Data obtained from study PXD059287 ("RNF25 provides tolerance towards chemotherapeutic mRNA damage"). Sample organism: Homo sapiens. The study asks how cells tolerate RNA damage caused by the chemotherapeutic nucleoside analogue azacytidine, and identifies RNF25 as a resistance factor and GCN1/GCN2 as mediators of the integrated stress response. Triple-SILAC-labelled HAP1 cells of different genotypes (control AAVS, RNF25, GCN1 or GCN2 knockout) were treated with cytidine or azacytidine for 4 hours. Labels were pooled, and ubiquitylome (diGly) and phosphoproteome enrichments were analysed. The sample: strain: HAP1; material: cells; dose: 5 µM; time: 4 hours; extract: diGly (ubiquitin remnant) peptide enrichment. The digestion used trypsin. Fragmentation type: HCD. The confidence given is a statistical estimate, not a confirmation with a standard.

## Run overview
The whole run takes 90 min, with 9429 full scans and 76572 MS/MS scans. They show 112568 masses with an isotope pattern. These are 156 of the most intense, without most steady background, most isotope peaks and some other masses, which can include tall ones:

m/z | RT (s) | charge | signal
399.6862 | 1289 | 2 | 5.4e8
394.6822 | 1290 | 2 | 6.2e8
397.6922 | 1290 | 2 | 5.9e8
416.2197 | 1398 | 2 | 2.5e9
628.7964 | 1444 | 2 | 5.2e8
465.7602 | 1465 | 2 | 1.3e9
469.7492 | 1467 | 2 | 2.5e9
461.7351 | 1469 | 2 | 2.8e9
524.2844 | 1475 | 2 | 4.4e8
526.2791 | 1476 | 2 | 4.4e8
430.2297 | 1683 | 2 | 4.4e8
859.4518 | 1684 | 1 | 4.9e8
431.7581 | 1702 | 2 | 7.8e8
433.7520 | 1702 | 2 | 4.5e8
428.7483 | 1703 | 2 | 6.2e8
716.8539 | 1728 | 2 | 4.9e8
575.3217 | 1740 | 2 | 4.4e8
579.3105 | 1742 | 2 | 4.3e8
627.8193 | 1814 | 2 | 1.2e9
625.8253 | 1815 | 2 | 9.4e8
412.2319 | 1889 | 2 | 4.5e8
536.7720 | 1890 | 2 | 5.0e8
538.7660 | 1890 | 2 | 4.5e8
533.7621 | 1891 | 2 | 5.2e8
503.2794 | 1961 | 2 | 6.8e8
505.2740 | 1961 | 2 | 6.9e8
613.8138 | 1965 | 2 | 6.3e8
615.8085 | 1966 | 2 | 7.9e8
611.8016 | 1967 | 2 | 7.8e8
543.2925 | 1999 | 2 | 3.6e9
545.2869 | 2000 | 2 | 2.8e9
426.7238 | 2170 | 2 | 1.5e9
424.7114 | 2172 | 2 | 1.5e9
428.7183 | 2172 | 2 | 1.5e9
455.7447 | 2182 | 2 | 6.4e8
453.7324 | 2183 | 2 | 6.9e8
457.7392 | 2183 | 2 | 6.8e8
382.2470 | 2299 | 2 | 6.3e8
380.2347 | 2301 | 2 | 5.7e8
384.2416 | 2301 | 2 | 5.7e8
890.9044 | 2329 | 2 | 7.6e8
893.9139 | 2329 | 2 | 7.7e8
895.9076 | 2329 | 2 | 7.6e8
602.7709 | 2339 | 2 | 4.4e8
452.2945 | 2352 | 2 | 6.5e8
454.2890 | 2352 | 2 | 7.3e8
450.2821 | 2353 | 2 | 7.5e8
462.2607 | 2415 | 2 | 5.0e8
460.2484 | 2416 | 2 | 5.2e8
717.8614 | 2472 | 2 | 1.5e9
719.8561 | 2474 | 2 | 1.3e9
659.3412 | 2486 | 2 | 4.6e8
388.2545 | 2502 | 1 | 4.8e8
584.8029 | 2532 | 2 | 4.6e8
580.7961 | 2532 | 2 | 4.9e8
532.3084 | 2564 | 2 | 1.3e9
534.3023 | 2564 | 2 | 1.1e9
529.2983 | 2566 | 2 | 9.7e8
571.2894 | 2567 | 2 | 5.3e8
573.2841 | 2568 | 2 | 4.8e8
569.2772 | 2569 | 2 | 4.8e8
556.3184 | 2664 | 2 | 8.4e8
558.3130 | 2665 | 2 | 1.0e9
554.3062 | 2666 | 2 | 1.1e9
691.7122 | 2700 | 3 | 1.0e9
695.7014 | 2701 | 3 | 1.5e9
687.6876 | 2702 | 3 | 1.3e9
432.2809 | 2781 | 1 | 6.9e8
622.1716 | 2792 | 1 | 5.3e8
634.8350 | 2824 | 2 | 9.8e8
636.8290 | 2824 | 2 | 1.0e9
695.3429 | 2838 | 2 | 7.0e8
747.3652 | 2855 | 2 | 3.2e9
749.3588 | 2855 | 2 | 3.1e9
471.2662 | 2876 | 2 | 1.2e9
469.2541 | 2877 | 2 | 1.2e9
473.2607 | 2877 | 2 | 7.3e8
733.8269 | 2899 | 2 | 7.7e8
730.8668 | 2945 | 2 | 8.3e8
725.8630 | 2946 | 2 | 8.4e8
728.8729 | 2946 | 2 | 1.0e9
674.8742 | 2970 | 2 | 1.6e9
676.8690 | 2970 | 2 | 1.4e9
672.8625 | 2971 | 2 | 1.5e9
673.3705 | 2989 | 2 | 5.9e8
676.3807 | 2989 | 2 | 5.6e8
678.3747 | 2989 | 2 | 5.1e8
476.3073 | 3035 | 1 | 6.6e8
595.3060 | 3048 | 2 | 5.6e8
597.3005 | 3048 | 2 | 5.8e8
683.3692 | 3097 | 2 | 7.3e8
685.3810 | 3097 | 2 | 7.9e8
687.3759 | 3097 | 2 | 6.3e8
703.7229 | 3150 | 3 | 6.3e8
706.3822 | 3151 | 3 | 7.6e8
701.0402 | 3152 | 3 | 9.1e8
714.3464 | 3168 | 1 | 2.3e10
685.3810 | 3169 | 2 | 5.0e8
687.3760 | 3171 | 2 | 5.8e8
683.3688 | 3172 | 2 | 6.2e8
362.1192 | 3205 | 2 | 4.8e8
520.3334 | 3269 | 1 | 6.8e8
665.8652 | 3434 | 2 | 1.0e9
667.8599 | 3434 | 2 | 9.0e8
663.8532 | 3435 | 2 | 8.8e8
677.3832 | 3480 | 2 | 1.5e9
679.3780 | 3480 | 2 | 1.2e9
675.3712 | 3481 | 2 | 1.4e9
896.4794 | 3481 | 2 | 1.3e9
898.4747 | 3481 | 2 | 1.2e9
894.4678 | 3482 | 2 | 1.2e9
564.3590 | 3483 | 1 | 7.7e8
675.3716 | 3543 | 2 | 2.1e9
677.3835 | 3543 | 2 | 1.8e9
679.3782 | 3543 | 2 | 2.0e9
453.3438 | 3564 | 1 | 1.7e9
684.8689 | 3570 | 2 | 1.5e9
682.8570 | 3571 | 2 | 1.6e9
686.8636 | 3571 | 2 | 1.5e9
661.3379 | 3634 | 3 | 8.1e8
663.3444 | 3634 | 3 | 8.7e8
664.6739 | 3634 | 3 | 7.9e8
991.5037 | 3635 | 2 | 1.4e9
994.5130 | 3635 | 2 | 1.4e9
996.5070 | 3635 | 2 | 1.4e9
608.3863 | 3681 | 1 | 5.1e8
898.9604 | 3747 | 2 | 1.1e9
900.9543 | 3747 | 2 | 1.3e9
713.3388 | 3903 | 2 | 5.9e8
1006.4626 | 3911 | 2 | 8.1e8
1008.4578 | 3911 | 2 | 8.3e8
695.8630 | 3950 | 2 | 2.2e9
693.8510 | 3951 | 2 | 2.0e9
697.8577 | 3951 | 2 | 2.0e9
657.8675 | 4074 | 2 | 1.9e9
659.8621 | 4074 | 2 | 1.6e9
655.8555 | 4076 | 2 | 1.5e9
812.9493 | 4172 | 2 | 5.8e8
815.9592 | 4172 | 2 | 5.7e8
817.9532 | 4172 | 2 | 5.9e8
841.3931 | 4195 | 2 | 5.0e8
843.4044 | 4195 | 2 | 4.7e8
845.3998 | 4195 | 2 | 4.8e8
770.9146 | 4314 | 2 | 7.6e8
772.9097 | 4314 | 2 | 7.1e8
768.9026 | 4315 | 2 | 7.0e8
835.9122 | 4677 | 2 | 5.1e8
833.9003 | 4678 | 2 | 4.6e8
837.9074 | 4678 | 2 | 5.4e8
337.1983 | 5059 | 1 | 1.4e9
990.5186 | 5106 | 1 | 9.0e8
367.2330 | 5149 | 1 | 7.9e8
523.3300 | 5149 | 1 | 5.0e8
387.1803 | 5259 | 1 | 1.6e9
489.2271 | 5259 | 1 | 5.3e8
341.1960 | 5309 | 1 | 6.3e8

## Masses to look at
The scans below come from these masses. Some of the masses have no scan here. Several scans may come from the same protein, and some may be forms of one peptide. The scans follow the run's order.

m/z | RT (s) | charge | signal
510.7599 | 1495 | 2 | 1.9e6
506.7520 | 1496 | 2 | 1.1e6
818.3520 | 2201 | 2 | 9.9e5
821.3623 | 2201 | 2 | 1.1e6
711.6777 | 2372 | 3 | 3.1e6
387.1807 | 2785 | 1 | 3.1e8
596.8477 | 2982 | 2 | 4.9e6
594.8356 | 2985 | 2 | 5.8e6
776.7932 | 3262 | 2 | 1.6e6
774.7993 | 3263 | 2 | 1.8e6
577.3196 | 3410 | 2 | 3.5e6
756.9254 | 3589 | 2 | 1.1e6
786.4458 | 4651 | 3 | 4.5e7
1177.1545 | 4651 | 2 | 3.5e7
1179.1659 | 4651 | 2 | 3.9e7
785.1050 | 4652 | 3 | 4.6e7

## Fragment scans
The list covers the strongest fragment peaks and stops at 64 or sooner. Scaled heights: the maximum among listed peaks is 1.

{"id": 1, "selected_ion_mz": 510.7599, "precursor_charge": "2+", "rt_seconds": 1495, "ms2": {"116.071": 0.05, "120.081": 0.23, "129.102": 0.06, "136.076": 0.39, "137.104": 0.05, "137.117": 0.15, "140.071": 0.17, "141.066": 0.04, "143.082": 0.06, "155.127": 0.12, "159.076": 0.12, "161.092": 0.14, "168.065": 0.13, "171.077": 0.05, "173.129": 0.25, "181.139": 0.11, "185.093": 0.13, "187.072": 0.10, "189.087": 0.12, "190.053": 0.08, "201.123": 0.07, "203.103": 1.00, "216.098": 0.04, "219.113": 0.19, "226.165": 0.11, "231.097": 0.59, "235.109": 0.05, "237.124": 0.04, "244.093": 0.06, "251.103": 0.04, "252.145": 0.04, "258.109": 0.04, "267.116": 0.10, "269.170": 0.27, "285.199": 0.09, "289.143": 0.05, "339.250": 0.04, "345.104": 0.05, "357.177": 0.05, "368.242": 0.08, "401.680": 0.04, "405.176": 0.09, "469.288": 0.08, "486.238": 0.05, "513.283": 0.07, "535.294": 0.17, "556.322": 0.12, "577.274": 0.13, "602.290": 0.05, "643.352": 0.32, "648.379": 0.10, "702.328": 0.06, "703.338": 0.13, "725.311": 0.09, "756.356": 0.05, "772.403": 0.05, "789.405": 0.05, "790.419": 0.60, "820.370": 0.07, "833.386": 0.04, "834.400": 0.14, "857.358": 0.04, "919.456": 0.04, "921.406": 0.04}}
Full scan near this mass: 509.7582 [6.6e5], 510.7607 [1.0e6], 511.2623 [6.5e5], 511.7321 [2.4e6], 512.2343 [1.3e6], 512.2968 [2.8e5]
Fragment annotation:
155.13: y1 +K(+8)
269.17: y2 +N
368.24: y3 +V
469.29: y4 +T
556.32: y5 +S
643.35: y6 +S
790.42: y7 +F
919.46: y8 +E
231.10: b2 +TE
137.12: y1-18
252.15: y2-17
772.40: y7-18
203.10: a2
161.09: internal ST-28
171.08: internal ST-18
173.13: internal TV-28
189.09: internal ST
201.12: internal TV
235.11: internal FS
120.08: imm. F
What it could be:
1. TEFSSTVNK(+8) (0.99)
From: Zinc finger protein 280D (ZNF280D, Q6N043)

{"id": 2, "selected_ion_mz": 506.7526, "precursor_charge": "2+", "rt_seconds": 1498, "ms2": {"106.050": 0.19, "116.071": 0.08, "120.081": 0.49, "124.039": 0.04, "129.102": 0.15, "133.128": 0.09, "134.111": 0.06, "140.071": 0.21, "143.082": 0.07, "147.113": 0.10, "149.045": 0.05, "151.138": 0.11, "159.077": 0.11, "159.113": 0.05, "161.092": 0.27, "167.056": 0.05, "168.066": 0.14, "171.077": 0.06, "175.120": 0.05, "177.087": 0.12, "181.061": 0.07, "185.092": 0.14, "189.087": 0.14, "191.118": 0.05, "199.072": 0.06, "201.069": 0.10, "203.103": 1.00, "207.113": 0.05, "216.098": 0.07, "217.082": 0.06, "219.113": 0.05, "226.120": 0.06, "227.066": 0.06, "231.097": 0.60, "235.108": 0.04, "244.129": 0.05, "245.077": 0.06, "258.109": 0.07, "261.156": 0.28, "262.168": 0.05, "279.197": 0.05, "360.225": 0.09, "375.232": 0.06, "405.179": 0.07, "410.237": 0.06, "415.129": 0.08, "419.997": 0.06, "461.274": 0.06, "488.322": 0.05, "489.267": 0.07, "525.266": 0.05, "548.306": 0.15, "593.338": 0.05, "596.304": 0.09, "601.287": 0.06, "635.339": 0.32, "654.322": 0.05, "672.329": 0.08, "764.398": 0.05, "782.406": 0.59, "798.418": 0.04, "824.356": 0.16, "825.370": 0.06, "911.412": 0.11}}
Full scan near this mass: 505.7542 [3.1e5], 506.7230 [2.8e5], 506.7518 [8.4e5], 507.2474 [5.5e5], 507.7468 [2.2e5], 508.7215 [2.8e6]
Compared with scan 1, this peptide measures about 8.01 Da lighter. The peaks in common include that scan's b2. Shifted by that mass: scan 1's y1 to 147.11, y2 to 261.16, y3 to 360.23, y4 to 461.27, y5 to 548.31.
Fragment annotation:
147.11: y1 +K
261.16: y2 +N
360.23: y3 +V
461.27: y4 +T
548.31: y5 +S
635.34: y6 +S
782.41: y7 +F
231.10: b2 +TE
129.10: y1-18
244.13: y2-17
764.40: y7-18
203.10: a2
161.09: internal ST-28
171.08: internal ST-18
189.09: internal ST
207.11: internal FS-28
235.11: internal FS
120.08: imm. F
What it could be:
1. TEFSSTVNK (0.99)
From: Zinc finger protein 280D (ZNF280D, Q6N043)

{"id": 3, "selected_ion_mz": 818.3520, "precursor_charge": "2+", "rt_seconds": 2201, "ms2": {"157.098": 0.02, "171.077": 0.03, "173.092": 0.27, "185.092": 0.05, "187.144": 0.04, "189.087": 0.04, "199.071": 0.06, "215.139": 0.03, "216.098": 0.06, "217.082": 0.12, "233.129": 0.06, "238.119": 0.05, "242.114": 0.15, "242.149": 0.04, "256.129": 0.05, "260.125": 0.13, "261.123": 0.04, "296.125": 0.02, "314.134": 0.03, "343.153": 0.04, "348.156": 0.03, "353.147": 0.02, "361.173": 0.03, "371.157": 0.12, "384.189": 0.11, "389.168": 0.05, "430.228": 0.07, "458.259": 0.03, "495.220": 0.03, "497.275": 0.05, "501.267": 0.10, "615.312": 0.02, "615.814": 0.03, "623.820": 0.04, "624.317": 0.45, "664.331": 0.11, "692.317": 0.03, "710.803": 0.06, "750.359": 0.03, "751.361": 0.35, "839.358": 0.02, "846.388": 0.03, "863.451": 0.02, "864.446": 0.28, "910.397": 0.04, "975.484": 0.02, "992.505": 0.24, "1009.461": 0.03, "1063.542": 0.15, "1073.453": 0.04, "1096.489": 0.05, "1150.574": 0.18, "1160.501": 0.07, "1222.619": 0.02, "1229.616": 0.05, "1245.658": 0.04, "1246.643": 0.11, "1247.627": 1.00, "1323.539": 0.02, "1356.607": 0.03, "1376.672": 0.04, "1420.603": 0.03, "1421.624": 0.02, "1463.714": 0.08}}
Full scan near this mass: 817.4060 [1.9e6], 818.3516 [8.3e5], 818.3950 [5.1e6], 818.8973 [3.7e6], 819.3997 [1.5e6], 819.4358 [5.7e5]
Fragment annotation:
692.32: y6
839.36: y7 +M(ox)
910.40: y8 +A
1073.45: y9 +Y
1160.50: y10 +S
1323.54: y11 +Y
1420.60: y12 +P
710.80: y12^2
216.10: b2 +TN
846.39: y8-64
1009.46: y9-64
1096.49: y10-64
1356.61: y12-64
199.07: b2-17
296.13: b3-17
What it could be:
1. TNPYSYAM(ox)STEEAR (0.90)
From: Baculoviral IAP repeat-containing protein 2 (BIRC2, Q13490)

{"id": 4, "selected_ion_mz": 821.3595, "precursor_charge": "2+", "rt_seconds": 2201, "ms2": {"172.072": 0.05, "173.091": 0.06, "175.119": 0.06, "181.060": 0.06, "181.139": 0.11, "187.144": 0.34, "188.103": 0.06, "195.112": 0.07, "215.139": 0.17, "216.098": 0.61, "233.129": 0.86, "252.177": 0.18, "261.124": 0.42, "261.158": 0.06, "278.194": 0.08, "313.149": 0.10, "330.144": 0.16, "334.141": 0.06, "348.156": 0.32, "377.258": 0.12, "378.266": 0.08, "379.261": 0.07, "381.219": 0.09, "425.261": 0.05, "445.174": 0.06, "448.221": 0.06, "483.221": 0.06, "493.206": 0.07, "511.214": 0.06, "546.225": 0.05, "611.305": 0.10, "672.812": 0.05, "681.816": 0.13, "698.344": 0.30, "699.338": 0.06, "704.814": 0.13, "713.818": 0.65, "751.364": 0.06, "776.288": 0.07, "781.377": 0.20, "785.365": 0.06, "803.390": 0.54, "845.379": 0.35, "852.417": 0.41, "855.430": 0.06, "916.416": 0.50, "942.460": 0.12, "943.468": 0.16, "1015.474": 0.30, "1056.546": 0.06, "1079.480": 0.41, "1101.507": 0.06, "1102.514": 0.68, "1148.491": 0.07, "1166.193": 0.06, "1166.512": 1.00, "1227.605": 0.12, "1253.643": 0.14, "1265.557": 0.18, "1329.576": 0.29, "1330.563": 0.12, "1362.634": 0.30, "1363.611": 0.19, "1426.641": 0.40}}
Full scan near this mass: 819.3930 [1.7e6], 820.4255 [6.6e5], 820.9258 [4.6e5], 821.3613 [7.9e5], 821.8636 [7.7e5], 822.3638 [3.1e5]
Compared with scan 3, this peptide measures about 6.02 Da heavier. The peaks in common include that scan's b2. Shifted by that mass: that scan's y6 to 698.34, y7 to 845.38, y8 to 916.42, y9 to 1079.48, y10 to 1166.51.
Fragment annotation:
181.14: y1 +R(+6)
252.18: y2 +A
381.22: y3 +E
611.31: y5 +TE
698.34: y6 +S
845.38: y7 +M(ox)
916.42: y8 +A
1079.48: y9 +Y
1166.51: y10 +S
1329.58: y11 +Y
1426.64: y12 +P
713.82: y12^2
216.10: b2 +TN
313.15: b3 +P
781.38: y7-64
852.42: y8-64
1015.47: y9-64
1102.51: y10-64
1148.49: y10-18
1362.63: y12-64
681.82: y12-64^2
704.81: y12-18^2
546.23: b5-17
188.10: a2
233.13: internal PY-28
261.12: internal PY
330.14: internal PYS-18
348.16: internal PYS
What it could be:
1. TNPYSYAM(ox)STEEAR(+6) (0.99)
From: Baculoviral IAP repeat-containing protein 2 (BIRC2, Q13490)

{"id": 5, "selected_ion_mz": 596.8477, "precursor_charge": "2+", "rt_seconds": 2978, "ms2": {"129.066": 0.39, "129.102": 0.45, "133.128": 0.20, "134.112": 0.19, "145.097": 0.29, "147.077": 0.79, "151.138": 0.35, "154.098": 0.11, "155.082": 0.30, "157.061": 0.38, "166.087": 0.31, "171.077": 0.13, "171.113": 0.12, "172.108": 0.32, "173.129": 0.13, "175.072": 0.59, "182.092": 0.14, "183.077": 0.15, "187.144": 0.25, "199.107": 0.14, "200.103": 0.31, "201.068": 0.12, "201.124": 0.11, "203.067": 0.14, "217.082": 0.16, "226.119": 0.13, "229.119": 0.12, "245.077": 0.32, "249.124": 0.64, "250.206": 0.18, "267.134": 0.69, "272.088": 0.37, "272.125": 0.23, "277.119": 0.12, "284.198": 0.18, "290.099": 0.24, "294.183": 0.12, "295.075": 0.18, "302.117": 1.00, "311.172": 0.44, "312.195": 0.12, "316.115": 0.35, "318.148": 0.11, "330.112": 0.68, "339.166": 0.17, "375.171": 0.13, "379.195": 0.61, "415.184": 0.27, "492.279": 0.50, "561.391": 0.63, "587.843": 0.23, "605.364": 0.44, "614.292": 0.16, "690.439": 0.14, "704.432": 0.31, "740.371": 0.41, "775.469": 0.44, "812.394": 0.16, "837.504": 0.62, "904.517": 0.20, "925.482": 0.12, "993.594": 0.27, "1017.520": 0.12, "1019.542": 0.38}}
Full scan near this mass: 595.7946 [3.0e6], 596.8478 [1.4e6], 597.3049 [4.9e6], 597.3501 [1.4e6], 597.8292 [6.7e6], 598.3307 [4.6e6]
Fragment annotation:
151.14: y1 +K(+4)
250.21: y2 +V
561.39: y5 +PTI
690.44: y6 +E
837.50: y7 +F
993.59: y9 +GV
200.10: b2 +QA
133.13: y1-18
134.11: y1-17
182.09: b2-18
183.08: b2-17
339.17: b4-17
614.29: b6-18
812.39: b8-18
925.48: b9-18
172.11: a2
587.84: p-18^2
294.18: internal PTI-18
312.20: internal PTI
What it could be:
1. QAGVFEPTIVK(+4) (0.99)
From: T-complex protein 1 subunit alpha (TCP1, P17987)

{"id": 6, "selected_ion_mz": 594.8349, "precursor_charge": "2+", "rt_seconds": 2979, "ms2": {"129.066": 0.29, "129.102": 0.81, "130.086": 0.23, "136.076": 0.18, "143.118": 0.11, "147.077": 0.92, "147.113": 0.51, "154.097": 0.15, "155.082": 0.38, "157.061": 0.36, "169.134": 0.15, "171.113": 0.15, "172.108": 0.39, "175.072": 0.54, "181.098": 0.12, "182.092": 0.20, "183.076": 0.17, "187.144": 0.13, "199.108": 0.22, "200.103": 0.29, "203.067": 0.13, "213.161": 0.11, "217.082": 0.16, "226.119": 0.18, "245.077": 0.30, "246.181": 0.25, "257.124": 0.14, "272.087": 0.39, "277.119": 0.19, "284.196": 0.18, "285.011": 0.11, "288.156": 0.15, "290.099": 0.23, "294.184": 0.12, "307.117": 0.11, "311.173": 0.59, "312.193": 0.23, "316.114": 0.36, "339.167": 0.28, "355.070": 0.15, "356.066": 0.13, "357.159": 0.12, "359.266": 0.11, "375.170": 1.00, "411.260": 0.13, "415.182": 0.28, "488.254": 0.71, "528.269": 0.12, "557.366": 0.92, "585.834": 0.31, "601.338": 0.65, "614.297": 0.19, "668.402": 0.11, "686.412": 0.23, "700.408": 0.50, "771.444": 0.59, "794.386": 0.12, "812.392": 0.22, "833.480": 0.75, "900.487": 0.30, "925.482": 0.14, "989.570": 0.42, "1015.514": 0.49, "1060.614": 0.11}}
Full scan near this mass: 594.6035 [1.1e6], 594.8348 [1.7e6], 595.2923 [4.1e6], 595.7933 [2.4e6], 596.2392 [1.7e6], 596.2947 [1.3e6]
Compared with scan 5, this peptide measures about 4.03 Da lighter. Recurring here: that scan's b2. Moved by the same mass: that scan's y1 to 147.11, y2 to 246.18, y5 to 557.37, y6 to 686.41, y7 to 833.48.
Fragment annotation:
147.11: y1 +K
246.18: y2 +V
359.27: y3 +I
557.37: y5 +PT
686.41: y6 +E
833.48: y7 +F
989.57: y9 +GV
1060.61: y10 +A
200.10: b2 +QA
257.12: b3 +G
129.10: y1-18
130.09: y1-17
668.40: y6-18
182.09: b2-18
183.08: b2-17
339.17: b4-17
614.30: b6-18
812.39: b8-18
925.48: b9-18
172.11: a2
585.83: p-18^2
294.18: internal PTI-18
312.19: internal PTI
411.26: internal PTIV
What it could be:
1. QAGVFEPTIVK (0.99)
From: T-complex protein 1 subunit alpha (TCP1, P17987)

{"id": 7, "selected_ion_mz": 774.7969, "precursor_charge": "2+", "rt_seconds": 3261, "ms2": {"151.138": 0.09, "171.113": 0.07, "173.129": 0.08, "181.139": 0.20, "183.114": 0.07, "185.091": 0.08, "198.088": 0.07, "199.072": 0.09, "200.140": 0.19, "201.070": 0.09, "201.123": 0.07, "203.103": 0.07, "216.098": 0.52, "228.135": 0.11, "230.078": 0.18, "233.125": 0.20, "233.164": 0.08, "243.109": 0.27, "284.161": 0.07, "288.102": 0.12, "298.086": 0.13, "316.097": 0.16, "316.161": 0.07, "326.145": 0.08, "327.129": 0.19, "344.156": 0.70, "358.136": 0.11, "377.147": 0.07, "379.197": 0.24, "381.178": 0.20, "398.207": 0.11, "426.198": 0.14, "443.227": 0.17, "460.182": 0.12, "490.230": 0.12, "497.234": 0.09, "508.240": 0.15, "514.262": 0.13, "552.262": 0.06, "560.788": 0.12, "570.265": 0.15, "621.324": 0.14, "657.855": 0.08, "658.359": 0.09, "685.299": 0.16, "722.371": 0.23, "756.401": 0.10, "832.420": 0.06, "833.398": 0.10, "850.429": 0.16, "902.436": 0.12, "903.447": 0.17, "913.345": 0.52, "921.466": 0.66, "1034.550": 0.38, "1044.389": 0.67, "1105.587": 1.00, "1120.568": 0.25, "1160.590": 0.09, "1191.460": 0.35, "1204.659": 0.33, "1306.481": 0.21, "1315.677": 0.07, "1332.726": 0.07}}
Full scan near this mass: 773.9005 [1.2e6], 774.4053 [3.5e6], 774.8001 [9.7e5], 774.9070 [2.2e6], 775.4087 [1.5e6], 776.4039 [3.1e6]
Fragment annotation:
181.14: y1 +R[+6.0201]
570.27: y4 +EME
685.30: y5 +D
913.35: y6 +C[+125.0477]
1044.39: y7 +M
1191.46: y8 +F
1306.48: y9 +D
243.11: b3 +GAN
358.14: b4 +D
377.15: internal NDF
What it could be:
1. GANDFMC[+125.0477]DEMER[+6.0201] (0.90)
From: T-complex protein 1 subunit alpha (TCP1, P17987)

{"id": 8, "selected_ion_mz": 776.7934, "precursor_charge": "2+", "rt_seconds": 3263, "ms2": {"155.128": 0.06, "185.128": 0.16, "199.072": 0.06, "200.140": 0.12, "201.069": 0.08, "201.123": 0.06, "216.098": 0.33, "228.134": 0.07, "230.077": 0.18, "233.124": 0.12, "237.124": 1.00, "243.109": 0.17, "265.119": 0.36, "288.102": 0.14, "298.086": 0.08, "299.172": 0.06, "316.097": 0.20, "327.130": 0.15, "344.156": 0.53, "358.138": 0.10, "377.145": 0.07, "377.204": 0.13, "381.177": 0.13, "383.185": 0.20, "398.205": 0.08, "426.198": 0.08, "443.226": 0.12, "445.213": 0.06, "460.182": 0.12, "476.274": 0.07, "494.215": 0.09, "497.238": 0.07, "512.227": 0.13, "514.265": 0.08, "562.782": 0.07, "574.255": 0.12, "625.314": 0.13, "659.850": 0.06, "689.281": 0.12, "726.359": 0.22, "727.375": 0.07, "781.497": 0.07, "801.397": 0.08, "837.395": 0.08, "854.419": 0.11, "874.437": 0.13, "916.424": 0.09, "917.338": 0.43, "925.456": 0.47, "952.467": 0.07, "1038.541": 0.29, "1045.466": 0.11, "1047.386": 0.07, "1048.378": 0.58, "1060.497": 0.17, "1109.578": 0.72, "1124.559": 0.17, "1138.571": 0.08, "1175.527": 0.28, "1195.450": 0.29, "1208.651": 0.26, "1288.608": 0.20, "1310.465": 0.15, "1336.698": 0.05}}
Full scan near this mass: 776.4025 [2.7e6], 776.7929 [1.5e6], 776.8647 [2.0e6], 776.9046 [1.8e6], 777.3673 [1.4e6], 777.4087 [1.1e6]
Relative to scan 7, this peptide measures about 3.99 Da heavier. The peaks in common include that scan's b3 and b4. Shifted by that mass: scan 7's y1 to 185.13, y4 to 574.26, y5 to 689.28, y6 to 917.34, y7 to 1048.38.
Fragment annotation:
185.13: y1 +R[+10.0083]
445.21: y3 +ME
574.26: y4 +E
689.28: y5 +D
917.34: y6 +C[+125.0477]
1048.38: y7 +M
1195.45: y8 +F
1310.47: y9 +D
243.11: b3 +GAN
358.14: b4 +D
What it could be:
1. GANDFMC[+125.0477]DEMER[+10.0083] (0.90)
From: T-complex protein 1 subunit alpha (TCP1, P17987)

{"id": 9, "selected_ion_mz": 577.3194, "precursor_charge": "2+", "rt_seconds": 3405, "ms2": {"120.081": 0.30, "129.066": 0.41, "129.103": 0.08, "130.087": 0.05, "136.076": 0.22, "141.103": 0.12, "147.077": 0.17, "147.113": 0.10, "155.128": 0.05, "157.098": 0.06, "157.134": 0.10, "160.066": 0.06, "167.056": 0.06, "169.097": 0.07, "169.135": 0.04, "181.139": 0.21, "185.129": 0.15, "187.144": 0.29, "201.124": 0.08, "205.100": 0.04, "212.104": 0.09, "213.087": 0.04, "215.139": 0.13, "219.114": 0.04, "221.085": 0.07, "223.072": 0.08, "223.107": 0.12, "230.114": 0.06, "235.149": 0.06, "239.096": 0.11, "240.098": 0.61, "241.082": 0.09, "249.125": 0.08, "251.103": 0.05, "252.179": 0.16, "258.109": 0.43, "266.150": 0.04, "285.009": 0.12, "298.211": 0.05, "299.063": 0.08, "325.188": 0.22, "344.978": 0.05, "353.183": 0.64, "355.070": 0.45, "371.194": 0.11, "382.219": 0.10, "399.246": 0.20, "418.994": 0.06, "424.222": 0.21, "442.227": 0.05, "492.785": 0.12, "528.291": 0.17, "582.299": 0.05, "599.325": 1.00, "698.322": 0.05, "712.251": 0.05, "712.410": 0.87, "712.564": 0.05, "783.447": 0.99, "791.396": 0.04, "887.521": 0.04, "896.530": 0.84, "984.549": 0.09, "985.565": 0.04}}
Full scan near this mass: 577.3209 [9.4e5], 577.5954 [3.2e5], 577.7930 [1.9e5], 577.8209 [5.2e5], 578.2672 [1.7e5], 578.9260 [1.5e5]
Fragment annotation:
181.14: y1 +R(+6)
252.18: y2 +A
399.25: y3 +F
528.29: y4 +E
599.33: y5 +A
712.41: y6 +I
783.45: y7 +A
896.53: y8 +L
258.11: b2 +EQ
371.19: b3 +L
442.23: b4 +A
235.15: y2-17
382.22: y3-17
582.30: y5-17
240.10: b2-18
241.08: b2-17
353.18: b3-18
424.22: b4-18
230.11: a2
157.13: internal LA-28
185.13: internal LA
219.11: internal FA
298.21: internal LAI
120.08: imm. F
What it could be:
1. EQLAIAEFAR(+6) (0.99)
From: T-complex protein 1 subunit alpha (TCP1, P17987)

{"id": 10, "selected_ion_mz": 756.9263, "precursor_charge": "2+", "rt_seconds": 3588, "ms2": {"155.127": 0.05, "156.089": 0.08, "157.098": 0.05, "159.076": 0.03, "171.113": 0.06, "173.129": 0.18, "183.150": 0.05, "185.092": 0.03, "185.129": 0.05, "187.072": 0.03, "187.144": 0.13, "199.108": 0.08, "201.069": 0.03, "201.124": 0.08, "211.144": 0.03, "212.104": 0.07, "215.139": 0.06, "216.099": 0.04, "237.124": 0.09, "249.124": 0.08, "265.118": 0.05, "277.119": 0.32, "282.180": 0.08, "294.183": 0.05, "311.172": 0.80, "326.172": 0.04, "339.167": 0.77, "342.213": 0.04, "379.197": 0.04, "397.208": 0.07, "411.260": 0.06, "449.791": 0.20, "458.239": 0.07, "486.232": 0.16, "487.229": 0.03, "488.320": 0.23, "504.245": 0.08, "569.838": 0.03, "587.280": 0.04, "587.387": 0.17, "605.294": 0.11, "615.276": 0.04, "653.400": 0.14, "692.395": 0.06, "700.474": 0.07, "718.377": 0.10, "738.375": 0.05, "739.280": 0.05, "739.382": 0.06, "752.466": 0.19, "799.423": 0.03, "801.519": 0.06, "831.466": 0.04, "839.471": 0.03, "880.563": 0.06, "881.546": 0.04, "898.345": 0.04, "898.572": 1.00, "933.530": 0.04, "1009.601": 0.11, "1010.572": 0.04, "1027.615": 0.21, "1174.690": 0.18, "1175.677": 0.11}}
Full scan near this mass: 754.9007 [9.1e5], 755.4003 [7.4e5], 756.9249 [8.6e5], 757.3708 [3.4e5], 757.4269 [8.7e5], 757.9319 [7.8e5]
Fragment annotation:
488.32: y3 +K(gg)VK
587.39: y4 +V
700.47: y5 +I
801.52: y6 +T
898.57: y7 +P
449.79: y7^2
1027.62: y8 +E
1174.69: y9 +F
339.17: b4
486.23: b5 +F
615.28: b6 +E
880.56: y7-18
881.55: y7-17
1009.60: y8-18
692.40: y12-18^2
212.10: a3
311.17: a4
458.24: a5
587.28: a6
157.10: internal GV
171.11: internal PT-28
187.14: internal TI-28
199.11: internal PT
215.14: internal TI
249.12: internal FE-28
277.12: internal FE
342.21: internal VK(gg)
411.26: internal PTIV
653.40: internal PTIVK(gg)
752.47: internal PTIVK(gg)V
What it could be:
1. (pyro)-QAGVFEPTIVK(gg)VK (0.80)
2. (pyro)-QAGVFEPTIVKVK(gg) (0.20)
From: T-complex protein 1 subunit alpha (TCP1, P17987)

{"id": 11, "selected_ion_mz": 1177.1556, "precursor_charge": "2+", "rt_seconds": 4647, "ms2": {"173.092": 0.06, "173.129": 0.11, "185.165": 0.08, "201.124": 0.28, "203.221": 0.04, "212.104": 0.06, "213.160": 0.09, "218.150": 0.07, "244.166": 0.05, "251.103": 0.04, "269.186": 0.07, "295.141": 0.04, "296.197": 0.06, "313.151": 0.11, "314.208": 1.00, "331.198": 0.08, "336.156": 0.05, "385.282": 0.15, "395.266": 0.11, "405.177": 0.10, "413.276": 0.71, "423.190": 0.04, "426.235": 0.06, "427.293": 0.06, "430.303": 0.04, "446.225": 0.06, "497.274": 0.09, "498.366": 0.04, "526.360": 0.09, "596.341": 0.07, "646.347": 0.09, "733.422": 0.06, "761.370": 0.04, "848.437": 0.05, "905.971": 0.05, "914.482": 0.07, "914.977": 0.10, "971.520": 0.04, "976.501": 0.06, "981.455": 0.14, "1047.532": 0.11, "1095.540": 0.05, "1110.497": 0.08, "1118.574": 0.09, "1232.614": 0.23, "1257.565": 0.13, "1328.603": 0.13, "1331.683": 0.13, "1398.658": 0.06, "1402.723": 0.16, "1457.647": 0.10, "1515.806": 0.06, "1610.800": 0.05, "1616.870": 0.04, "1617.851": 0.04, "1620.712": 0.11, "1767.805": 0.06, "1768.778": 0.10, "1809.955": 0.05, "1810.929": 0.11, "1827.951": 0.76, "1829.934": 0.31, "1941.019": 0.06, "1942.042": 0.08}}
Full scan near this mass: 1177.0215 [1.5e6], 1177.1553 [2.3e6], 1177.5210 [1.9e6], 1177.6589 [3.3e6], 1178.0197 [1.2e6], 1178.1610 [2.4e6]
Fragment annotation:
218.15: y2 +AK
430.30: y4 +LV
848.44: y8
976.50: y9 +Q
1047.53: y10 +A
1118.57: y11 +A
1232.61: y12 +N
1331.68: y13 +V
1402.72: y14 +A
1515.81: y15 +L
1827.95: y18 +PNT
914.48: y18^2
1941.02: y19 +I
201.12: b2 +SL
314.21: b3 +L
413.28: b4 +V
526.36: b5 +I
1810.93: y18-17
905.97: y18-17^2
296.20: b3-18
395.27: b4-18
173.13: a2
385.28: a4
498.37: a5
185.17: internal LV-28
212.10: internal PN
213.16: internal LV
295.14: internal PNT-18
313.15: internal PNT
426.24: internal IPNT
497.27: internal PNTLA
596.34: internal PNTLAV
914.98: y18^2 13C
What it could be:
1. SLLVIPNTLAVNAAQDSTDLVAK (0.99)
From: T-complex protein 1 subunit alpha (TCP1, P17987)
Probably co-isolated: TAYSYFYEAFEGYDSIDSPK (2+), giving b2 173.09, y2 244.17, y3 331.20, b3 336.16, b4 423.19, y4 446.23, y6 646.35, y7 761.37, y9 981.46, y10 1110.50, y11 1257.57, y12 1328.60, y13 1457.65, y14 1620.71

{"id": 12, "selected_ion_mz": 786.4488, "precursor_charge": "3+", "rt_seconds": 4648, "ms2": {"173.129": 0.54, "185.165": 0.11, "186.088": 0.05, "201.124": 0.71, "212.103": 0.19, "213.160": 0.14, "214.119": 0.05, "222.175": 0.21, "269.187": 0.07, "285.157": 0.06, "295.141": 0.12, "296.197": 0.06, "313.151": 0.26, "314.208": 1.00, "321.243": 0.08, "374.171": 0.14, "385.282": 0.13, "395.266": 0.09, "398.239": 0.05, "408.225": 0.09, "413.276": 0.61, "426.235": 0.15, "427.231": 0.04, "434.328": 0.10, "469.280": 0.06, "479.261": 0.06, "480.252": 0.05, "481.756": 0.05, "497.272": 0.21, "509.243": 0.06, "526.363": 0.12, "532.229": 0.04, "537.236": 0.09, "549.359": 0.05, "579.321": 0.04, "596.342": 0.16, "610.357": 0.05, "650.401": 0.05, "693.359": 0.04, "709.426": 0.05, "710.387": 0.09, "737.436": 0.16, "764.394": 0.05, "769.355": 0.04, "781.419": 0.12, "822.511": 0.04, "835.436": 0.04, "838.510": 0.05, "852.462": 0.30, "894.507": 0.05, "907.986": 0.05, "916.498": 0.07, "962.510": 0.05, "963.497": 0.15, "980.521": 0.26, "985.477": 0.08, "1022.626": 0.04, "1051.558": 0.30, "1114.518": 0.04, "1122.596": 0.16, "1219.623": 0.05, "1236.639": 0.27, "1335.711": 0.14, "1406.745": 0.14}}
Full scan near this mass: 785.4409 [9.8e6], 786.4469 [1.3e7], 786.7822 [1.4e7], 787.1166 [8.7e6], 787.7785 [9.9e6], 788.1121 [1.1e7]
Relative to scan 11, this peptide measures about 4.03 Da heavier. Recurring here: scan 11's b2, b3, b4 and b5. Shifted by that mass: scan 11's y2 to 222.18, y4 to 434.33, y8 to 852.46, y9 to 980.52, y10 to 1051.56.
Fragment annotation:
222.18: y2 +AK(+4)
321.24: y3 +V
434.33: y4 +L
549.36: y5 +D
650.40: y6 +T
737.44: y7 +S
852.46: y8 +D
980.52: y9 +Q
1051.56: y10 +A
1122.60: y11 +A
1236.64: y12 +N
1335.71: y13 +V
1406.75: y14 +A
916.50: y18^2
201.12: b2 +SL
314.21: b3 +L
413.28: b4 +V
526.36: b5 +I
838.51: b8 +PNT
1022.63: b10 +LA
835.44: y8-17
962.51: y9-18
963.50: y9-17
481.76: y9-18^2
1219.62: y12-17
296.20: b3-18
395.27: b4-18
173.13: a2
385.28: a4
185.17: internal LV-28
186.09: internal NA
212.10: internal PN
213.16: internal LV
214.12: internal VN
285.16: internal AVN
295.14: internal PNT-18
313.15: internal PNT
398.24: internal LAVN
426.24: internal IPNT
497.27: internal PNTLA
596.34: internal PNTLAV
What it could be:
1. SLLVIPNTLAVNAAQDSTDLVAK(+4) (0.99)
From: T-complex protein 1 subunit alpha (TCP1, P17987)

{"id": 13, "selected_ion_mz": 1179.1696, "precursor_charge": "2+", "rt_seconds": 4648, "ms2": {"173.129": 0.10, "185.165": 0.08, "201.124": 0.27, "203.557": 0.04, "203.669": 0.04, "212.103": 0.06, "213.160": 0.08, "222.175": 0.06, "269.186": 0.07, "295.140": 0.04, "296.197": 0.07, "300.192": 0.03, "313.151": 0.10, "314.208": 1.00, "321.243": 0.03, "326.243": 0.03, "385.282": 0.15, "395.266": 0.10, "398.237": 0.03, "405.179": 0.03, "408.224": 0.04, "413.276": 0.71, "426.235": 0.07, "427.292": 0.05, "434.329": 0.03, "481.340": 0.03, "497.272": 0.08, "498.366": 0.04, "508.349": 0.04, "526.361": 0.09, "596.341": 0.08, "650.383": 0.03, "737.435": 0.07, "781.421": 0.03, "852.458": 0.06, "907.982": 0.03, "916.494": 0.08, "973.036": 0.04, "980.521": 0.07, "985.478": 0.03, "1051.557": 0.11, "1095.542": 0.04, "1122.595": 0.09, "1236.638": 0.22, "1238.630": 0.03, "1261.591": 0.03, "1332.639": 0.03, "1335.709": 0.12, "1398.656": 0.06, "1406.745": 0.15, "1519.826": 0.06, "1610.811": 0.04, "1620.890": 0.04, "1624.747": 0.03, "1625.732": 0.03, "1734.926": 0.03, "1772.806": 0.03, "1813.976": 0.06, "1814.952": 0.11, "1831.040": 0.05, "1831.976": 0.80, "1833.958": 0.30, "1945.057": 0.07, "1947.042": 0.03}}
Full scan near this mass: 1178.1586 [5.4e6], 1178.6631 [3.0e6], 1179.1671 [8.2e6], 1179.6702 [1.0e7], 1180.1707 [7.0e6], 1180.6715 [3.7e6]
Same neutral mass as scan 12, at another charge and at about the same time. Shared peaks include that scan's y8, y9, y10, y11, y12, y13, y14 and y18^2.
Fragment annotation:
222.18: y2 +AK(+4)
321.24: y3 +V
434.33: y4 +L
737.44: y7 +STD
852.46: y8 +D
980.52: y9 +Q
1051.56: y10 +A
1122.60: y11 +A
1236.64: y12 +N
1335.71: y13 +V
1406.75: y14 +A
1519.83: y15 +L
1734.93: y17 +NT
1831.98: y18 +P
916.49: y18^2
1945.06: y19 +I
973.04: y19^2
201.12: b2 +SL
314.21: b3 +L
413.28: b4 +V
526.36: b5 +I
1620.89: b16
1813.98: y18-18
1814.95: y18-17
907.98: y18-17^2
296.20: b3-18
395.27: b4-18
508.35: b5-18
173.13: a2
385.28: a4
498.37: a5
185.17: internal LV-28
212.10: internal PN
213.16: internal LV
295.14: internal PNT-18
313.15: internal PNT
326.24: internal LLV
426.24: internal IPNT
497.27: internal PNTLA
596.34: internal PNTLAV
What it could be:
1. SLLVIPNTLAVNAAQDSTDLVAK(+4) (0.99)
From: T-complex protein 1 subunit alpha (TCP1, P17987)

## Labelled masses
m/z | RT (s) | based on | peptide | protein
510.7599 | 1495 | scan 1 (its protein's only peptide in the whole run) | TEFSSTVNK(+8) | ZNF280D (rests on one peptide)
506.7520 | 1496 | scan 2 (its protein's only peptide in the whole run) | TEFSSTVNK | ZNF280D (rests on one peptide)
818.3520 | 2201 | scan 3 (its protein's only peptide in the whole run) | TNPYSYAM(ox)STEEAR | BIRC2 (rests on one peptide)
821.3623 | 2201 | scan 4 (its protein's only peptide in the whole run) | TNPYSYAM(ox)STEEAR(+6) | BIRC2 (rests on one peptide)
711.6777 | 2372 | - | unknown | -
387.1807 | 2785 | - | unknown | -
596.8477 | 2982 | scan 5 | QAGVFEPTIVK(+4) | TCP1
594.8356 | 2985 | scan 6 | QAGVFEPTIVK | TCP1
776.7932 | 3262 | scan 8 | GANDFMC[+125.0477]DEMER[+10.0083] | TCP1
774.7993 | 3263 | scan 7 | GANDFMC[+125.0477]DEMER[+6.0201] | TCP1
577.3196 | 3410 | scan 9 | EQLAIAEFAR(+6) | TCP1
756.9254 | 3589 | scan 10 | (pyro)-QAGVFEPTIVK(gg)VK (site uncertain) | TCP1
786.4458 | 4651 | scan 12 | SLLVIPNTLAVNAAQDSTDLVAK(+4) | TCP1
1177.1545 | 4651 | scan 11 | SLLVIPNTLAVNAAQDSTDLVAK | TCP1
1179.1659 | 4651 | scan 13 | SLLVIPNTLAVNAAQDSTDLVAK(+4) | TCP1
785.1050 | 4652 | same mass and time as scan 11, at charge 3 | SLLVIPNTLAVNAAQDSTDLVAK | TCP1

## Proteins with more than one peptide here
- Scans 5, 6, 7, 8, 9, 10, 11, 12 and 13: 5 peptides of T-complex protein 1 subunit alpha (TCP1, P17987). These scans cover residues 379-390, 434-466 and 500-512 of its 556 residues.